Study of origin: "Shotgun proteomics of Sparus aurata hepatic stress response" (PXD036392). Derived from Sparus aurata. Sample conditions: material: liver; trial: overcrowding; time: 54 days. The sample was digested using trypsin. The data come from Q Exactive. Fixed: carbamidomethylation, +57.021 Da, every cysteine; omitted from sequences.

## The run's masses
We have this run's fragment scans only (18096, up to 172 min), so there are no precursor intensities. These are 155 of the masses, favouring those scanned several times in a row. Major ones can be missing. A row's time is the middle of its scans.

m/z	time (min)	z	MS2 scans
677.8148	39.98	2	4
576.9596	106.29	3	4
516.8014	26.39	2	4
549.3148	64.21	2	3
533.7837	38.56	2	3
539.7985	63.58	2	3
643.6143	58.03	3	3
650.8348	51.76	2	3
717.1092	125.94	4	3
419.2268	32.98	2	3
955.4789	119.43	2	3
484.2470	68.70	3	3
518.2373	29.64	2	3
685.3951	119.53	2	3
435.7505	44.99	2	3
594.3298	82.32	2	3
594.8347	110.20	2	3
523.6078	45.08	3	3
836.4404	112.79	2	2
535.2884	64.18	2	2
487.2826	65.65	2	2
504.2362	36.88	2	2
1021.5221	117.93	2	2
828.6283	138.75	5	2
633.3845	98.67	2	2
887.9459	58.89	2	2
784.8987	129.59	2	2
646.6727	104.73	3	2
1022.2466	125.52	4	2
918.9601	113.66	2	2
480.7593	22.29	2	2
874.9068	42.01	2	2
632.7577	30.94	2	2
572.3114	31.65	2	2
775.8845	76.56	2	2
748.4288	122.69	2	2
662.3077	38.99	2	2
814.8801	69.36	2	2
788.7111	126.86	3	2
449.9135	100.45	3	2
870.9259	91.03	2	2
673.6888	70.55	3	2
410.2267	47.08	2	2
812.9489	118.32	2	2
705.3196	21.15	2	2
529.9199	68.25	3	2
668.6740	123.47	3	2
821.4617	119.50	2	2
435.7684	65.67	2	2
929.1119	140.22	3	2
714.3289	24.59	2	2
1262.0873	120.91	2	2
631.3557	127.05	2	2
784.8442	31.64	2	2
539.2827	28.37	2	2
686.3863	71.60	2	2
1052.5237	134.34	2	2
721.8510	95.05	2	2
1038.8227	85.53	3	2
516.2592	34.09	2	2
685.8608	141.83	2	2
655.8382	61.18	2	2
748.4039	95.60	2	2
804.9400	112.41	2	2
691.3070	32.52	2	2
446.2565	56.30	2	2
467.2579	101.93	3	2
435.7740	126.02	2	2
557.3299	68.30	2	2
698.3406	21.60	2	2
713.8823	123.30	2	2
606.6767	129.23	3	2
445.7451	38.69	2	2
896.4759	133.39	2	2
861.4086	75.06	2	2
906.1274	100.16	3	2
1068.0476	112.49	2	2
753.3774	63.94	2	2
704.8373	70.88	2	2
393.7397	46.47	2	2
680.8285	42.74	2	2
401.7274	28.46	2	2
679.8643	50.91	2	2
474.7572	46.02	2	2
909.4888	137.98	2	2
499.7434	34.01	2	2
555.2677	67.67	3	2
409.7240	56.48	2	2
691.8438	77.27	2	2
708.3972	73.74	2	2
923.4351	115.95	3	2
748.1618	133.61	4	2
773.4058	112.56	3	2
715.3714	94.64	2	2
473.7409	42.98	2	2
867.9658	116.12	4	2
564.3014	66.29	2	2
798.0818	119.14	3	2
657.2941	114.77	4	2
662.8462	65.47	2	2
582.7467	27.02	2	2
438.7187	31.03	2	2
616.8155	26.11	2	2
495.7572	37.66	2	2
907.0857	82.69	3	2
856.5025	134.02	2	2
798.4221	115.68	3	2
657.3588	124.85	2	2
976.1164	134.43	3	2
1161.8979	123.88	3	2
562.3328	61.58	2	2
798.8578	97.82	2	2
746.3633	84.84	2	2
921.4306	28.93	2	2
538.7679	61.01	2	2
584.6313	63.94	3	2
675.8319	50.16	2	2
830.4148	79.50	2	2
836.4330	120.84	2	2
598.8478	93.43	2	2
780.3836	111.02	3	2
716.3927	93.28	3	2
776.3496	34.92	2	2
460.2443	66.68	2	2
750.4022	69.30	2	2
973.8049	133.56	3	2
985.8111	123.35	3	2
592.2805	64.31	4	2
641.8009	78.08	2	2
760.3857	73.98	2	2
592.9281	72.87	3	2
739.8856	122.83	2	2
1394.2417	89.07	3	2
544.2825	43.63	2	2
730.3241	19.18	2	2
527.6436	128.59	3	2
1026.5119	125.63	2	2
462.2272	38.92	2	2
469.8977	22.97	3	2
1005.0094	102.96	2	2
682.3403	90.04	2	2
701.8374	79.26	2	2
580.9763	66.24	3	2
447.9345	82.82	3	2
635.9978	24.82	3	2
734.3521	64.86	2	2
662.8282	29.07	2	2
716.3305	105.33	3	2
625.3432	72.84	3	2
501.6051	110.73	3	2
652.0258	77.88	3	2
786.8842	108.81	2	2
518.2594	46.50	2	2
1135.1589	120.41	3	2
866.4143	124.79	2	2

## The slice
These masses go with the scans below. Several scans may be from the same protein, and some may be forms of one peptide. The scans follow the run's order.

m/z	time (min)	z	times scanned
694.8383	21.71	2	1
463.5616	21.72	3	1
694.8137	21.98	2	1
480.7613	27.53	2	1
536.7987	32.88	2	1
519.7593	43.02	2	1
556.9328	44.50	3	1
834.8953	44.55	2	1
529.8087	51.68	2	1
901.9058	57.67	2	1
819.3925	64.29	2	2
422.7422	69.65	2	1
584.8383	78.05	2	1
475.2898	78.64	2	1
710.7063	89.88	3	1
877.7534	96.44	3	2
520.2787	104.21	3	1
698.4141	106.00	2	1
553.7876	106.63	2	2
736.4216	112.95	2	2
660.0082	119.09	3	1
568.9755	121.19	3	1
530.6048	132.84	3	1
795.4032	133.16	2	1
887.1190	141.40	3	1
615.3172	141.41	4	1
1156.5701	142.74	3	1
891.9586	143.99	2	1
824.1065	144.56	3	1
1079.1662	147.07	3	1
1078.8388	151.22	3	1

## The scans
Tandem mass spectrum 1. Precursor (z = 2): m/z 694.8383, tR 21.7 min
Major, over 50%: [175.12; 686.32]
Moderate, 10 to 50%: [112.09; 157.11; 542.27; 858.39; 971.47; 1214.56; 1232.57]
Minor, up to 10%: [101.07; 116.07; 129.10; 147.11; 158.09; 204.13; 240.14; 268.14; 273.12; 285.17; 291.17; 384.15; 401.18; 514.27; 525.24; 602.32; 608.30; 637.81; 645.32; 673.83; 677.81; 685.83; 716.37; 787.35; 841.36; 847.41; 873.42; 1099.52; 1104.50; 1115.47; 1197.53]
Top hit: RQQEMNALQDR
Estimated confidence: very strong, 99%
From: Ribosome binding protein 1a (RRBP1, A0A671YV38)
Ions assigned: 686.32: parent-17(2+), 175.12: y1, 1214.56: b10, 1232.57: y10, 858.39: b7, 157.11: y1-18, 971.47: b8, 112.09: immonium R-17, 542.27: b4, 1197.53: b10-17, 847.41: y7, 685.83: parent-18(2+), 401.18: y3-17, 101.07: immonium Q, 1104.50: y9, 841.36: b7-17, 158.09: y1-17, 787.35: b6, 602.32: y5, 268.14: b2-17, 285.17: b2, 525.24: b4-17, 273.12: y2-17, 1099.52: b9, 716.37: y6, 514.27: y4-17

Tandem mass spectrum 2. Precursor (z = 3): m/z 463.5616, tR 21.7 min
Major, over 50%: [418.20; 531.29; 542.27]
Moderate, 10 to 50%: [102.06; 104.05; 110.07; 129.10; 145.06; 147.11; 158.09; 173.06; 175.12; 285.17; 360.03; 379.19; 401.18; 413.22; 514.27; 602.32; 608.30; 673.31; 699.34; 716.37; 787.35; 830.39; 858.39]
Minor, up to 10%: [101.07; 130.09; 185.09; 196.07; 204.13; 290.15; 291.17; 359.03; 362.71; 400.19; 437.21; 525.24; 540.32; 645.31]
Same neutral mass as scan 1, at another charge and at about the same time. Shared peaks include scan 1's b2, b4, b6, b7, y1, y5 and y6.
Top hit: RQQEMNALQDR
Estimated confidence: very strong, 99%
From: Ribosome binding protein 1a (RRBP1, A0A671YV38)
Ions assigned: 542.27: b4, 418.20: y3, 531.29: y4, 175.12: y1, 716.37: y6, 602.32: y5, 104.05: immonium M, 413.22: b3, 673.31: b5, 787.35: b6, 514.27: a4, 285.17: b2, 102.06: immonium E, 830.39: a7, 401.18: y3-17, 158.09: y1-17, 858.39: b7, 699.34: y6-17, 645.31: a5, 101.07: immonium Q, 400.19: y3-18, 290.15: y2, 525.24: b4-17

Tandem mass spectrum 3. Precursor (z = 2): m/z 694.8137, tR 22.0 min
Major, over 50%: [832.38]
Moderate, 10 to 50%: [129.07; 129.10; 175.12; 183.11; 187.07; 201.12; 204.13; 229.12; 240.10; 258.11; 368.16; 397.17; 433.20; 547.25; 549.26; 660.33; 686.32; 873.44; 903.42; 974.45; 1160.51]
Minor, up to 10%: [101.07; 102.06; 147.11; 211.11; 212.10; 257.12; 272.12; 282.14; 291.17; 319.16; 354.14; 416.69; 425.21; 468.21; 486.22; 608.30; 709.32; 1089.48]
Top hit: EVADAAPADSEASR
Estimated confidence: strong, 90%
From: Arginyl-tRNA--protein transferase 1 (ATE1, A0A671WXU5)
Ions assigned: 832.38: y8, 201.12: a2, 903.42: y9, 258.11: internal ADA, 549.26: y5, 397.17: b4-18, 229.12: b2, 974.45: y10, 187.07: internal AD, 175.12: y1, 1160.51: y12, 468.21: b5-18, 416.69: y8(2+), 282.14: b3-18, 102.06: a1, 1089.48: y11, 486.22: b5, 211.11: b2-18

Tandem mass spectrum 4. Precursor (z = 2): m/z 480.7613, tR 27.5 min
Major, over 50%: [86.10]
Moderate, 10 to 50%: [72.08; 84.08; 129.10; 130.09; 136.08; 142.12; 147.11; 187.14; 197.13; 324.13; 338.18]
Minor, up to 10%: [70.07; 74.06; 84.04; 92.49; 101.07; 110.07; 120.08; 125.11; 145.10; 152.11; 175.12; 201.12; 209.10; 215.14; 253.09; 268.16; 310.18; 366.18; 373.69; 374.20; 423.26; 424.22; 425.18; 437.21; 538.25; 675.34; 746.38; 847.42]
Top hit: LTAHDIYK
Estimated confidence: very strong, 99%
From: Fatty acid synthase (FASN, A0A671VHI1)
Ions assigned: 86.10: immonium L/I, 130.09: y1-17, 84.08: immonium K-17, 147.11: y1, 129.10: y1-18, 187.14: a2, 136.08: immonium Y, 324.13: internal AHD, 197.13: b2-18, 338.18: y5(2+), 253.09: internal HD, 310.18: y2, 746.38: y6, 110.07: immonium H, 424.22: y7(2+), 209.10: internal AH, 675.34: y5, 366.18: internal HDI, 215.14: b2, 425.18: internal TAHD, 74.06: immonium T, 437.21: internal AHDI, 847.42: y7, 373.69: y6(2+), 268.16: b3-18, 423.26: y3

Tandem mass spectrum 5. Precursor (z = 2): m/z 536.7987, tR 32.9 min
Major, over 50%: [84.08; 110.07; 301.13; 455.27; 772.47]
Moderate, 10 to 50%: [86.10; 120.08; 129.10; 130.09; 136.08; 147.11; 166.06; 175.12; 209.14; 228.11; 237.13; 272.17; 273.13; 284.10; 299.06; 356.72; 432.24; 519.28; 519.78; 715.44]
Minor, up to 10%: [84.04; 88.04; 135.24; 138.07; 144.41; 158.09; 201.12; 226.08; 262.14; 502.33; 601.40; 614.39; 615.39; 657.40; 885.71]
Top hit: YHGNVTLLR
Estimated confidence: very strong, 99%
From: Fatty acid synthase (FASN, A0A671VHI1)
Ions assigned: 110.07: immonium H, 772.47: y7, 455.27: y8(2+), 301.13: b2, 86.10: immonium L/I, 273.13: a2, 175.12: y1, 136.08: immonium Y, 715.44: y6, 502.33: y4, 601.40: y5, 201.12: internal VT, 158.09: y1-17

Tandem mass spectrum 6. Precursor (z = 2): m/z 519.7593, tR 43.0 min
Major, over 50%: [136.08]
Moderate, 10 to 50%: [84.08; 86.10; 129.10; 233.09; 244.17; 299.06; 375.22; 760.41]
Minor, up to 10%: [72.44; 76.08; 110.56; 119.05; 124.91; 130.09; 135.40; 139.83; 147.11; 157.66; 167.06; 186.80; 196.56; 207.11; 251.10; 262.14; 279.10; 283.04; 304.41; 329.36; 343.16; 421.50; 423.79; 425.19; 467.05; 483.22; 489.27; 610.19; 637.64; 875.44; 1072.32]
Top hit: YDGTINLDK
Estimated confidence: very strong, 99%
From: Fatty acid synthase (FASN, A0A671VHI1)
Ions assigned: 136.08: immonium Y, 86.10: immonium L/I, 760.41: y7, 84.08: immonium K-17, 129.10: y1-18, 375.22: y3, 251.10: a2, 147.11: y1, 279.10: b2, 875.44: y8, 130.09: y1-17, 343.16: internal NLD, 489.27: y4, 262.14: y2

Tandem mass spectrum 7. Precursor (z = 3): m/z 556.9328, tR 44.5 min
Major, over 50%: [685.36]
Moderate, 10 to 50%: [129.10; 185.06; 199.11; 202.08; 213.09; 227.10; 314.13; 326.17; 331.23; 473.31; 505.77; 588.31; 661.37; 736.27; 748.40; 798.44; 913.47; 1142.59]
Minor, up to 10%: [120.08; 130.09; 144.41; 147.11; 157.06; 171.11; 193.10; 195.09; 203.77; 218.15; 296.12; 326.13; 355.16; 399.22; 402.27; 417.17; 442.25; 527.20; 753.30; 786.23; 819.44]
Top hit: SNMGHPEPASGMAALAK
Estimated confidence: very strong, 99%
From: Fatty acid synthase (FASN, A0A671VHI1)
Ions assigned: 748.40: y8, 736.27: b7-17, 202.08: b2, 473.31: y5, 661.37: y7, 185.06: b2-17, 129.10: y1-18, 1142.59: y12, 331.23: y3, 527.20: b5, 819.44: y9, 218.15: y2, 753.30: b7, 147.11: y1, 417.17: b8-17(2+), 130.09: y1-17, 326.13: internal MGH, 402.27: y4

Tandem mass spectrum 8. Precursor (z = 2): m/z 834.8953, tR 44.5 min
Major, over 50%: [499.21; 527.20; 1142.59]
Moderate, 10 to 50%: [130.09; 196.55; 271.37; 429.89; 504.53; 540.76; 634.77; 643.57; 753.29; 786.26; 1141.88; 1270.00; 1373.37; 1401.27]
Same neutral mass as scan 7, at another charge and at about the same time. Shared peaks include scan 7's b5, b7 and y12.
Top hit: SNMGHPEPASGMAALAK
Estimated confidence: weak, 60%
Runners-up: something else (weak, 40%)
From: Fatty acid synthase (FASN, A0A671VHI1), if the peptide is right
Ions assigned: 1142.59: y12, 527.20: b5, 499.21: a5, 130.09: y1-17, 753.29: b7

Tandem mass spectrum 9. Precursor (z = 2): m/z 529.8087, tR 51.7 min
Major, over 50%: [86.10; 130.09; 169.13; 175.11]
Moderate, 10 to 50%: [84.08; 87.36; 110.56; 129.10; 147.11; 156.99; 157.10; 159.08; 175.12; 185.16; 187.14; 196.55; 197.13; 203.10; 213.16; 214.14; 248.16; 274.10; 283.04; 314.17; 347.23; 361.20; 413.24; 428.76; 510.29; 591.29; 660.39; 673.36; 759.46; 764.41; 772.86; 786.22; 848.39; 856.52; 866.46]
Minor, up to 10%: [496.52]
Top hit: TTPVLEAVTK
Estimated confidence: very strong, 99%
From: Ribosome binding protein 1a (RRBP1, A0A671YV38)
Ions assigned: 86.10: immonium L/I, 169.13: internal PV-28, 130.09: y1-17, 175.11: a2, 660.39: y6, 428.76: y8(2+), 185.16: internal VL-28, 197.13: internal PV, 129.10: y1-18, 213.16: internal VL, 203.10: b2, 759.46: y7, 84.08: immonium K-17, 147.11: y1, 347.23: y3, 510.29: internal PVLEA, 856.52: y8, 248.16: y2, 413.24: internal VLEA, 314.17: internal LEA

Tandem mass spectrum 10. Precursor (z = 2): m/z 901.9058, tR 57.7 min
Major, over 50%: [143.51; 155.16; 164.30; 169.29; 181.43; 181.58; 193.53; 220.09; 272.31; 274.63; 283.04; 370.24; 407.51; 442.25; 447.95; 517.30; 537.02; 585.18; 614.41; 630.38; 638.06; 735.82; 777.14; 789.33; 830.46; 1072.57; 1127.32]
Top hit: EEDNDQGNAAELEQLK
Estimated confidence: strong, 90%
From: Ribosome binding protein 1a (RRBP1, A0A671YV38)
Ions assigned: 630.38: y5, 830.46: y7, 1072.57: y10, 442.25: y8-18(2+), 370.24: y3-18, 585.18: b5-18, 517.30: y4

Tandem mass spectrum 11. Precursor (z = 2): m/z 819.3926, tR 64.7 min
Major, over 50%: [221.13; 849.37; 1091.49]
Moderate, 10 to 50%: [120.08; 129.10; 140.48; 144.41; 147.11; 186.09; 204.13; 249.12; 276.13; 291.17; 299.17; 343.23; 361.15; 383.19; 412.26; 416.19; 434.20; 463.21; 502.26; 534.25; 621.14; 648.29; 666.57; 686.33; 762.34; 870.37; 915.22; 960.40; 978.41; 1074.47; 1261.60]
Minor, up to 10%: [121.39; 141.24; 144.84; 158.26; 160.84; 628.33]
Top hit: TFQGILESNNAGDSGK
Estimated confidence: very strong, 99%
From: Fatty acid synthase (FASN, A0A671VHI1)
Ions assigned: 1091.49: y11, 849.37: y9, 221.13: a2, 1261.60: y13, 978.41: y10, 534.25: y6, 463.21: y5, 249.12: b2, 434.20: b4, 186.09: internal QG, 299.17: internal QGI, 686.33: y14-18(2+), 291.17: y3, 276.13: internal FQ, 762.34: y8, 120.08: immonium F, 648.29: y7, 147.11: y1, 960.40: y10-18, 416.19: b4-18, 1074.47: y11-17, 412.26: internal QGIL, 129.10: y1-18, 204.13: y2

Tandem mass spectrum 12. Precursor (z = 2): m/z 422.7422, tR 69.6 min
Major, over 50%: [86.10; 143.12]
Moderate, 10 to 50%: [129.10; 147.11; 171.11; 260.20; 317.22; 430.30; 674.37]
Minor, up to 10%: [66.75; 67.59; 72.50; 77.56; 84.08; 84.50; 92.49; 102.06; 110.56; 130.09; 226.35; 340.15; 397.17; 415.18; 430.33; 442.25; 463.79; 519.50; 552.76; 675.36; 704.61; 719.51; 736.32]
Top hit: GLEDLGLK
Estimated confidence: very strong, 99%
From: Alanine--glyoxylate aminotransferase (AGXT, A0A671UVS9)
Ions assigned: 143.12: a2, 86.10: immonium L/I, 430.30: y4, 171.11: b2, 317.22: y3, 147.11: y1, 674.37: y6, 129.10: y1-18, 260.20: y2, 130.09: y1-17, 84.08: immonium K-17, 415.18: b4, 102.06: immonium E, 397.17: b4-18

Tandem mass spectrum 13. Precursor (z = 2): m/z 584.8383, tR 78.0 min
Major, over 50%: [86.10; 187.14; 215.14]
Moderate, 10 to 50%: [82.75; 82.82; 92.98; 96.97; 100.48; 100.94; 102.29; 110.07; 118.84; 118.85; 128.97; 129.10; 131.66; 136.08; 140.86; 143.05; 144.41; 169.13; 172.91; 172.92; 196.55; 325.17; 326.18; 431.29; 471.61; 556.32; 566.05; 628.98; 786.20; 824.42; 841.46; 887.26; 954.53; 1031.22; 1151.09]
Top hit: TIIGIDVNPAR
Estimated confidence: strong, 90%
From: Alcohol dehydrogenase 5-like (LOC115569221, A0A671YHK2)
Ions assigned: 187.14: a2, 215.14: b2, 86.10: immonium L/I, 954.53: y9, 556.32: y5, 841.46: y8, 326.18: y3-17, 824.42: y8-17

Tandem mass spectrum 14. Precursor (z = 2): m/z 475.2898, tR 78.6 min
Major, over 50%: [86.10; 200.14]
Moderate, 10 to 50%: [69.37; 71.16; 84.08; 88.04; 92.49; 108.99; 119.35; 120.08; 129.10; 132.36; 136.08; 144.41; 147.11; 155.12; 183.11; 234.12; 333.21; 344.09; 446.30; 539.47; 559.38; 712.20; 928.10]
Top hit: not identified

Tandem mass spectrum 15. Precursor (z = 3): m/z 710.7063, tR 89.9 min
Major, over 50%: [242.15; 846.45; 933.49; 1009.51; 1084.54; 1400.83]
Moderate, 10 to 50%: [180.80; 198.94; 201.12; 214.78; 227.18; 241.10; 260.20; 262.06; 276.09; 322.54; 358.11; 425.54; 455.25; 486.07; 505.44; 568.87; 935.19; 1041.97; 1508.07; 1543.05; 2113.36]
Top hit: LSLQERDNQLSTLQDELK
Estimated confidence: strong, 90%
From: Ribosome binding protein 1a (RRBP1, A0A671YV38)
Ions assigned: 933.49: y8, 846.45: y7, 1084.54: b9, 201.12: b2, 260.20: y2

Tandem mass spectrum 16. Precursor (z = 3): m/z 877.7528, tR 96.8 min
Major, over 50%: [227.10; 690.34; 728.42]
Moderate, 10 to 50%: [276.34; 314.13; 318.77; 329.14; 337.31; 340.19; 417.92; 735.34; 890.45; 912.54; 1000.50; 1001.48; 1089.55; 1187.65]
Top hit: AQEAMSQQSQEPESSTALPELLEK
Estimated confidence: weak, 60%
Runners-up: something else (weak, 40%)
From: Ribosome binding protein 1a (RRBP1, A0A671YV38), if the peptide is right
Ions assigned: 728.42: y6, 1187.65: y11, 912.54: y8, 314.13: internal PES, 329.14: b3, 340.19: internal LPE

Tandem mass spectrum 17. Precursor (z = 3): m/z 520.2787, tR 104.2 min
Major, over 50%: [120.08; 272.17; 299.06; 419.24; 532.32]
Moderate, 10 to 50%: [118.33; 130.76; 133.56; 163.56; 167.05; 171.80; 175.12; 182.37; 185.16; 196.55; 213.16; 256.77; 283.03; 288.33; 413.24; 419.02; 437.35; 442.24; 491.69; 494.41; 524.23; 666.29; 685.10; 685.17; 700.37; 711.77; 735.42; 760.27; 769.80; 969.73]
Top hit: VLEALSNDGQLFPR
Estimated confidence: strong, 90%
From: Fatty acid synthase (FASN, A0A671VHI1)
Ions assigned: 532.32: y4, 419.24: y3, 120.08: immonium F, 272.17: y2, 185.16: a2, 175.12: y1, 413.24: b4, 213.16: b2, 700.37: y6-17

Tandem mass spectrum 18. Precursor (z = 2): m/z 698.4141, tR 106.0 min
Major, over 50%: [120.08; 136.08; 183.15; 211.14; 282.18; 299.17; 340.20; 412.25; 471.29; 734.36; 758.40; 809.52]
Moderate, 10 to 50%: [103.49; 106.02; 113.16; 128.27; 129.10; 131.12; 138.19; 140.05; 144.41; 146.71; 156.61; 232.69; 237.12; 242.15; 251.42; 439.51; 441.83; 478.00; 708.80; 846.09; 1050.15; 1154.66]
Top hit: LQGLLLTDAPNKL
Estimated confidence: strong, 90%
From: 2-oxo-4-hydroxy-4-carboxy-5-ureidoimidazoline decarboxylase (urad, A0A671TX04)
Ions assigned: 471.29: y4, 299.17: b3, 758.40: y7, 340.20: internal PNK, 412.25: b4, 1154.66: y11, 242.15: b2

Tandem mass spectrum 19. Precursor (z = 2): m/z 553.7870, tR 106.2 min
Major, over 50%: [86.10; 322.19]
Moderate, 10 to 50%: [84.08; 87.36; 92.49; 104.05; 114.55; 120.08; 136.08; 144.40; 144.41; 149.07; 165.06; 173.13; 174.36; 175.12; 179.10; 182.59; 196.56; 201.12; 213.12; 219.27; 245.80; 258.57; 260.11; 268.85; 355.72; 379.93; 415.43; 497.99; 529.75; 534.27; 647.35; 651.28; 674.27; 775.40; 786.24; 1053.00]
Top hit: SLMQLPDFR
Estimated confidence: very strong, 99%
From: Fatty acid synthase (FASN, A0A671VHI1)
Ions assigned: 86.10: immonium L/I, 322.19: y2, 120.08: immonium F, 173.13: a2, 104.05: immonium M, 201.12: b2, 647.35: y5, 175.12: y1, 775.40: y6, 260.11: internal MQ, 534.27: y4

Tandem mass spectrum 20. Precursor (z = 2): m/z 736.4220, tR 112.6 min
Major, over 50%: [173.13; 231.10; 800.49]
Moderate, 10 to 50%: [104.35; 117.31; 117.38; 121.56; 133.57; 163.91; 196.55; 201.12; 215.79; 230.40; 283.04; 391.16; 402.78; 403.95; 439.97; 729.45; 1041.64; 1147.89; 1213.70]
Top hit: TVTELQAQLDLLK
Estimated confidence: strong, 90%
From: Ribosome binding protein 1a (RRBP1, A0A671YV38)
Ions assigned: 173.13: a2, 800.49: y7, 201.12: b2, 729.45: y6, 1041.64: y9

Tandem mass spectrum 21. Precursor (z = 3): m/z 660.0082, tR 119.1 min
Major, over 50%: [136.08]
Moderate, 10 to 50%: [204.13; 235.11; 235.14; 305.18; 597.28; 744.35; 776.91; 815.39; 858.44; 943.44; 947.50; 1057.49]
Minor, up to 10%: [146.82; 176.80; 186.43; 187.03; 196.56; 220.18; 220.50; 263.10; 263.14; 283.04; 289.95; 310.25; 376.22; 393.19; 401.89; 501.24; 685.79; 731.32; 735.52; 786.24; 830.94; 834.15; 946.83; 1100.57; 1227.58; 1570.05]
Top hit: VYYSSLNFRDIMLATGK
Estimated confidence: strong, 90%
From: Fatty acid synthase (FASN, A0A671VHI1)
Ions assigned: 136.08: immonium Y, 235.14: a2, 858.44: y15(2+), 204.13: y2, 776.91: y14(2+), 305.18: y3, 1227.58: b10-18, 376.22: y4, 263.14: b2

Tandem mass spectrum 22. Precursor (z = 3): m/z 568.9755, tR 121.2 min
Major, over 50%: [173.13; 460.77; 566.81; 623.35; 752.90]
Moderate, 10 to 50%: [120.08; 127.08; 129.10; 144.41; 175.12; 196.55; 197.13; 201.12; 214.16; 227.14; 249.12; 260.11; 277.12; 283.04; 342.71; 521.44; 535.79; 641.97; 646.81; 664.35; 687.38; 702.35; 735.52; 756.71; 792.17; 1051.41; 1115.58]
Top hit: SLMQLPDFRESILR
Estimated confidence: strong, 90%
From: Fatty acid synthase (FASN, A0A671VHI1)
Ions assigned: 173.13: a2, 752.90: y12(2+), 623.35: y10(2+), 460.77: y7(2+), 566.81: y9(2+), 120.08: immonium F, 201.12: b2, 260.11: internal MQ, 175.12: y1, 1115.58: y9-17, 687.38: y11(2+)

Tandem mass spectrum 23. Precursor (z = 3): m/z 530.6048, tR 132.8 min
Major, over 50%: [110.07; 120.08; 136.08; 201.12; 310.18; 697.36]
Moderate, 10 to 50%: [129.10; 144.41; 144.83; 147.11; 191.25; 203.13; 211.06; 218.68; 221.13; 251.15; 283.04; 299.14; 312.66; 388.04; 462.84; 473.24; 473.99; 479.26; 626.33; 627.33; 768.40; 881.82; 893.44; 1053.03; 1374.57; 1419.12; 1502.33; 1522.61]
Top hit: DLLHFAATTFYYK
Estimated confidence: very strong, 99%
From: Fatty acid synthase (FASN, A0A671VHI1)
Ions assigned: 120.08: immonium F, 201.12: a2, 110.07: immonium H, 310.18: y2, 136.08: immonium Y, 697.36: b6, 473.24: y3, 479.26: b4, 129.10: y1-18, 147.11: y1, 251.15: internal LH, 768.40: b7, 893.44: y7, 626.33: b5

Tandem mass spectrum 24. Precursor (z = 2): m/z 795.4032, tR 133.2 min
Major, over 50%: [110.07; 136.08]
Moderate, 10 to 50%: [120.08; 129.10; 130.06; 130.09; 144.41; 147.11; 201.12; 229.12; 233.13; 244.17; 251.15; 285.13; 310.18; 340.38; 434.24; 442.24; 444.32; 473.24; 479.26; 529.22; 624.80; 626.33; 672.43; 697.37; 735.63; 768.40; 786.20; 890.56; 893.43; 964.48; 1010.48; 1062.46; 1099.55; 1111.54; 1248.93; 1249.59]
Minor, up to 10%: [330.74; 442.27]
Same neutral mass as scan 23, in a different charge state and at about the same time. The peaks in common include scan 23's b4, b5, b6, b7, y1, y2, y3 and y7.
Top hit: DLLHFAATTFYYK
Estimated confidence: very strong, 99%
From: Fatty acid synthase (FASN, A0A671VHI1)
Ions assigned: 110.07: immonium H, 136.08: immonium Y, 147.11: y1, 479.26: b4, 310.18: y2, 624.80: y10(2+), 1111.54: y9, 120.08: immonium F, 964.48: y8, 201.12: a2, 129.10: y1-18, 229.12: b2, 130.09: y1-17, 473.24: y3, 285.13: internal HF, 251.15: internal LH, 768.40: b7, 697.37: b6, 626.33: b5, 893.43: y7, 1099.55: b10-18

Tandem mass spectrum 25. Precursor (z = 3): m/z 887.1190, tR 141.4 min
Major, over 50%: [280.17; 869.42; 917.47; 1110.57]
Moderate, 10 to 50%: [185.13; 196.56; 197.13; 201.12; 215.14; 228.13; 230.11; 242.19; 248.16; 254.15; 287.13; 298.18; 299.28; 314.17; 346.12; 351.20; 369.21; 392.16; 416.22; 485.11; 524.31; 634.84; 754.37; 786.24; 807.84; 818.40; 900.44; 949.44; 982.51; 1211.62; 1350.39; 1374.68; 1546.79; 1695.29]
Top hit: LAELNNYVPVTAYTGALTEDYITK
Estimated confidence: very strong, 99%
From: E1 ubiquitin-activating enzyme (uba1, A0A671UQN0)
Ions assigned: 280.17: internal PVT-18, 1110.57: y10, 869.42: y7, 917.47: b8, 1211.62: y11, 982.51: y8, 185.13: b2, 197.13: internal VP, 298.18: internal PVT, 248.16: y2, 524.31: y4, 900.44: b8-17, 228.13: internal LN, 230.11: internal TGA, 818.40: b7, 369.21: internal PVTA, 346.12: internal TED, 201.12: internal VT, 314.17: b3, 215.14: internal LT, 1374.68: y12, 392.16: internal NNY

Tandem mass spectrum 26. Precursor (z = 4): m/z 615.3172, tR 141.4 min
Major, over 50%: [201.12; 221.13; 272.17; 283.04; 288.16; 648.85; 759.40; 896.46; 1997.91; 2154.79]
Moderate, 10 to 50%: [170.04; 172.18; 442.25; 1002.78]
Top hit: TFLEGEGVESISSIIHSSLAEPR
Estimated confidence: weak, 60%
Runners-up: something else (weak, 40%)
From: Fatty acid synthase (FASN, A0A671VHI1), if the peptide is right
Ions assigned: 896.46: y8, 272.17: y2, 759.40: y7, 221.13: a2, 648.85: y12(2+), 201.12: internal SI, 288.16: internal SIS

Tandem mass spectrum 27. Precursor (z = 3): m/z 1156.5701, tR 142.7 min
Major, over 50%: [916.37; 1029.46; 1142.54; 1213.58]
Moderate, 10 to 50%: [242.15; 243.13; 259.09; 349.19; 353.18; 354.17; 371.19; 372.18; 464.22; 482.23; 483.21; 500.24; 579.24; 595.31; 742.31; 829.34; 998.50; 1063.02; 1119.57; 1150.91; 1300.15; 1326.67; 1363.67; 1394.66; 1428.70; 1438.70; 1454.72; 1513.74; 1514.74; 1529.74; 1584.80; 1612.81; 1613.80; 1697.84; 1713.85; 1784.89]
Top hit: QLEELEGAGMLRGEVTATQQLALLSSYDDMAK
Estimated confidence: very strong, 99%
From: Crystallin, lambda 1 (CRYL1, A0A671UE50)
Ions assigned: 916.37: y8, 1029.46: y9, 1213.58: y11, 1142.54: y10, 829.34: y7, 1326.67: y12, 242.15: b2, 353.18: b3-18, 464.22: y4, 482.23: b4-18, 1454.72: y13, 1784.89: b17, 483.21: b4-17, 1613.80: b15 13C, 259.09: internal EE, 372.18: internal LEE, 354.17: b3-17, 742.31: y6, 1363.67: y26(2+), 1063.02: b20-17(2+), 1584.80: a15, 349.19: y3, 998.50: b19-18(2+), 500.24: b4, 1514.74: b14 13C, 1119.57: b21-17(2+), 371.19: b3, 1612.81: b15, 1713.85: b16, 1513.74: b14, 579.24: y5, 1150.91: parent-17(3+), 243.13: internal LE, 595.31: b5-18

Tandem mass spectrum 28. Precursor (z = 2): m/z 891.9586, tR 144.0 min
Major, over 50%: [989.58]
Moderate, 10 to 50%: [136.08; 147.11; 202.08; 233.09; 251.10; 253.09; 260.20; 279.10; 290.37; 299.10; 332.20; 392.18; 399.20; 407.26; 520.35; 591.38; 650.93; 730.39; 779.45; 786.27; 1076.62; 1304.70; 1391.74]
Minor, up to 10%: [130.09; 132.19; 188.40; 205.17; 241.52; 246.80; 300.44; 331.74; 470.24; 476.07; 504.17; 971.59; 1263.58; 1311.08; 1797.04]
Top hit: YDLSNNSPLGMALFLK
Estimated confidence: very strong, 99%
From: Fatty acid synthase (FASN, A0A671VHI1)
Ions assigned: 989.58: y9, 136.08: immonium Y, 279.10: b2, 407.26: y3, 779.45: y7, 1076.62: y10, 1391.74: y13, 591.38: y5, 251.10: a2, 1304.70: y12, 392.18: b3, 260.20: y2, 147.11: y1, 202.08: internal SN, 520.35: y4, 399.20: internal PLGM, 332.20: internal ALF, 470.24: internal PLGMA, 130.09: y1-17

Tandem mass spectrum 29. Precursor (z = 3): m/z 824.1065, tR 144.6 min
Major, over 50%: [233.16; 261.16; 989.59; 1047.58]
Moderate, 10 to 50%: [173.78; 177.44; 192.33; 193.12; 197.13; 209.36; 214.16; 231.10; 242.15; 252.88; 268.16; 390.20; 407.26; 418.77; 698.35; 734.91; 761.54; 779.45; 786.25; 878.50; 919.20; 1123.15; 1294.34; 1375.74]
Against scan 28, the neutral mass is about 687.40 Da heavier. The peaks in common include that scan's y3, y7 and y9.
Top hit: FLEIGKYDLSNNSPLGMALFLK
Estimated confidence: weak, 60%
Runners-up: something else (weak, 40%)
From: Fatty acid synthase (FASN, A0A671VHI1), if the peptide is right
Ions assigned: 233.16: a2, 989.59: y9, 261.16: b2, 779.45: y7, 390.20: b3, 407.26: y3, 268.16: internal PLG

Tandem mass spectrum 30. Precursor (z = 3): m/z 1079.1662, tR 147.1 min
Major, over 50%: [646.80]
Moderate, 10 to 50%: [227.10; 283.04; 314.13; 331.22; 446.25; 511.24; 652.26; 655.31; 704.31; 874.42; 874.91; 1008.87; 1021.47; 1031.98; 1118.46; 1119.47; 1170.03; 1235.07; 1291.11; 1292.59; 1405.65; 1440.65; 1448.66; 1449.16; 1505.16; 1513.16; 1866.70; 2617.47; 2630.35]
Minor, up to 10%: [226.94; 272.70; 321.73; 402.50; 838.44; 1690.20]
Top hit: LPESNNLEEFWENLIN(deam)GVDMVTEDDRR
Estimated confidence: strong, 90%
From: Fatty acid synthase (FASN, A0A671VHI1)
Ions assigned: 646.80: y11(2+), 704.31: y12(2+), 1449.16: y24(2+) 13C, 331.22: y2, 1292.59: y11, 227.10: internal PE, 511.24: y8(2+), 1513.16: y25(2+), 1291.11: y21(2+), 1448.66: y24(2+), 1119.47: y9-17, 1031.98: y17(2+), 1021.47: y8, 446.25: y3, 874.91: y15(2+) 13C, 314.13: internal PES, 1170.03: y19(2+), 655.31: b6, 874.42: y15(2+)

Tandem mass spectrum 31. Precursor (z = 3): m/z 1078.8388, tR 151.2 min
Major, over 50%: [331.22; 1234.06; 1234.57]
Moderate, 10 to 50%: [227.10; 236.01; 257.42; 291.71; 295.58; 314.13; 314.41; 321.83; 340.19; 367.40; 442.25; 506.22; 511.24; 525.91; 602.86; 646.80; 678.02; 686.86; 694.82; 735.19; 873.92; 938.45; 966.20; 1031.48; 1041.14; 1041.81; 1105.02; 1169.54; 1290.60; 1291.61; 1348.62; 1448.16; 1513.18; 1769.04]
Compared with scan 30, this peptide measures about 0.98 Da lighter. Shared peaks include that scan's y2, y8(2+) and y11(2+). Shifted by that mass, divided by the ion's charge: that scan's y15(2+) to 873.92, y17(2+) to 1031.48, y19(2+) to 1169.54, y21(2+) to 1290.60, y24(2+) to 1448.16.
Top hit: LPESNNLEEFWENLINGVDMVTEDDRR
Estimated confidence: strong, 90%
From: Fatty acid synthase (FASN, A0A671VHI1)
Ions assigned: 1234.57: y20(2+) 13C, 331.22: y2, 1234.06: y20(2+), 1169.54: y19(2+), 1290.60: y21(2+), 1105.02: y18(2+), 1448.16: y24(2+), 227.10: internal PE, 1041.14: y26(3+), 1031.48: y17(2+), 938.45: y16(2+), 873.92: y15(2+), 511.24: y8(2+), 340.19: b3, 646.80: y11(2+), 314.13: internal PES

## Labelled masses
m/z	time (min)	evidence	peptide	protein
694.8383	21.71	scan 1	RQQEMNALQDR	RRBP1
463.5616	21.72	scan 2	RQQEMNALQDR	RRBP1
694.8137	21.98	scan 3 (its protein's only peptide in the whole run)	EVADAAPADSEASR	ATE1 (rests on one peptide)
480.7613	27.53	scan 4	LTAHDIYK	FASN
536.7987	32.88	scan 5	YHGNVTLLR	FASN
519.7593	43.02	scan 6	YDGTINLDK	FASN
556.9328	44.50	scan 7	SNMGHPEPASGMAALAK	FASN
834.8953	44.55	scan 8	SNMGHPEPASGMAALAK (uncertain)	FASN, if the peptide is right
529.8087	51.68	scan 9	TTPVLEAVTK	RRBP1
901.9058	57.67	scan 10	EEDNDQGNAAELEQLK	RRBP1
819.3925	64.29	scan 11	TFQGILESNNAGDSGK	FASN
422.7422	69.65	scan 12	GLEDLGLK	AGXT
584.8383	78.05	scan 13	TIIGIDVNPAR	Alcohol dehydrogenase 5-like (A0A671YHK2)
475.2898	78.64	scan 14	not assigned	-
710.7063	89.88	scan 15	LSLQERDNQLSTLQDELK	RRBP1
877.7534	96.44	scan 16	AQEAMSQQSQEPESSTALPELLEK (uncertain)	RRBP1, if the peptide is right
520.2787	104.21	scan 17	VLEALSNDGQLFPR	FASN
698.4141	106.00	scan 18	LQGLLLTDAPNKL	urad
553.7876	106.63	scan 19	SLMQLPDFR	FASN
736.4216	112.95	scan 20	TVTELQAQLDLLK	RRBP1
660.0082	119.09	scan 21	VYYSSLNFRDIMLATGK	FASN
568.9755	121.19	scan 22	SLMQLPDFRESILR	FASN
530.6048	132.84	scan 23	DLLHFAATTFYYK	FASN
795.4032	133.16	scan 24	DLLHFAATTFYYK	FASN
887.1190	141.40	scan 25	LAELNNYVPVTAYTGALTEDYITK	uba1
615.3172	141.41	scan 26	TFLEGEGVESISSIIHSSLAEPR (uncertain)	FASN, if the peptide is right
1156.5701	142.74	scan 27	QLEELEGAGMLRGEVTATQQLALLSSYDDMAK	CRYL1
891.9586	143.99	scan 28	YDLSNNSPLGMALFLK	FASN
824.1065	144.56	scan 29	FLEIGKYDLSNNSPLGMALFLK (uncertain)	FASN, if the peptide is right
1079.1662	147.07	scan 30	LPESNNLEEFWENLIN(deam)GVDMVTEDDRR	FASN
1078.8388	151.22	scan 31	LPESNNLEEFWENLINGVDMVTEDDRR	FASN

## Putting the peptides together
- Scans 1, 2, 9, 10, 15 and 20: 5 peptides of Ribosome binding protein 1a (RRBP1, A0A671YV38). These scans cover residues 255-264, 416-426, 630-663 and 1003-1015 of its 1092 residues. Scan 16 may belong here too.
- Scans 4, 5, 6, 7, 11, 17, 19, 21, 22, 23, 24, 28, 30 and 31: 12 peptides of Fatty acid synthase (FASN, A0A671VHI1). These scans cover residues 13-39, 327-343, 509-522, 989-996, 1008-1023, 1250-1263, 1575-1591, 1781-1796, 2005-2013, 2416-2428 and 2441-2449 of its 2513 residues. Scans 8, 26 and 29 may belong here too.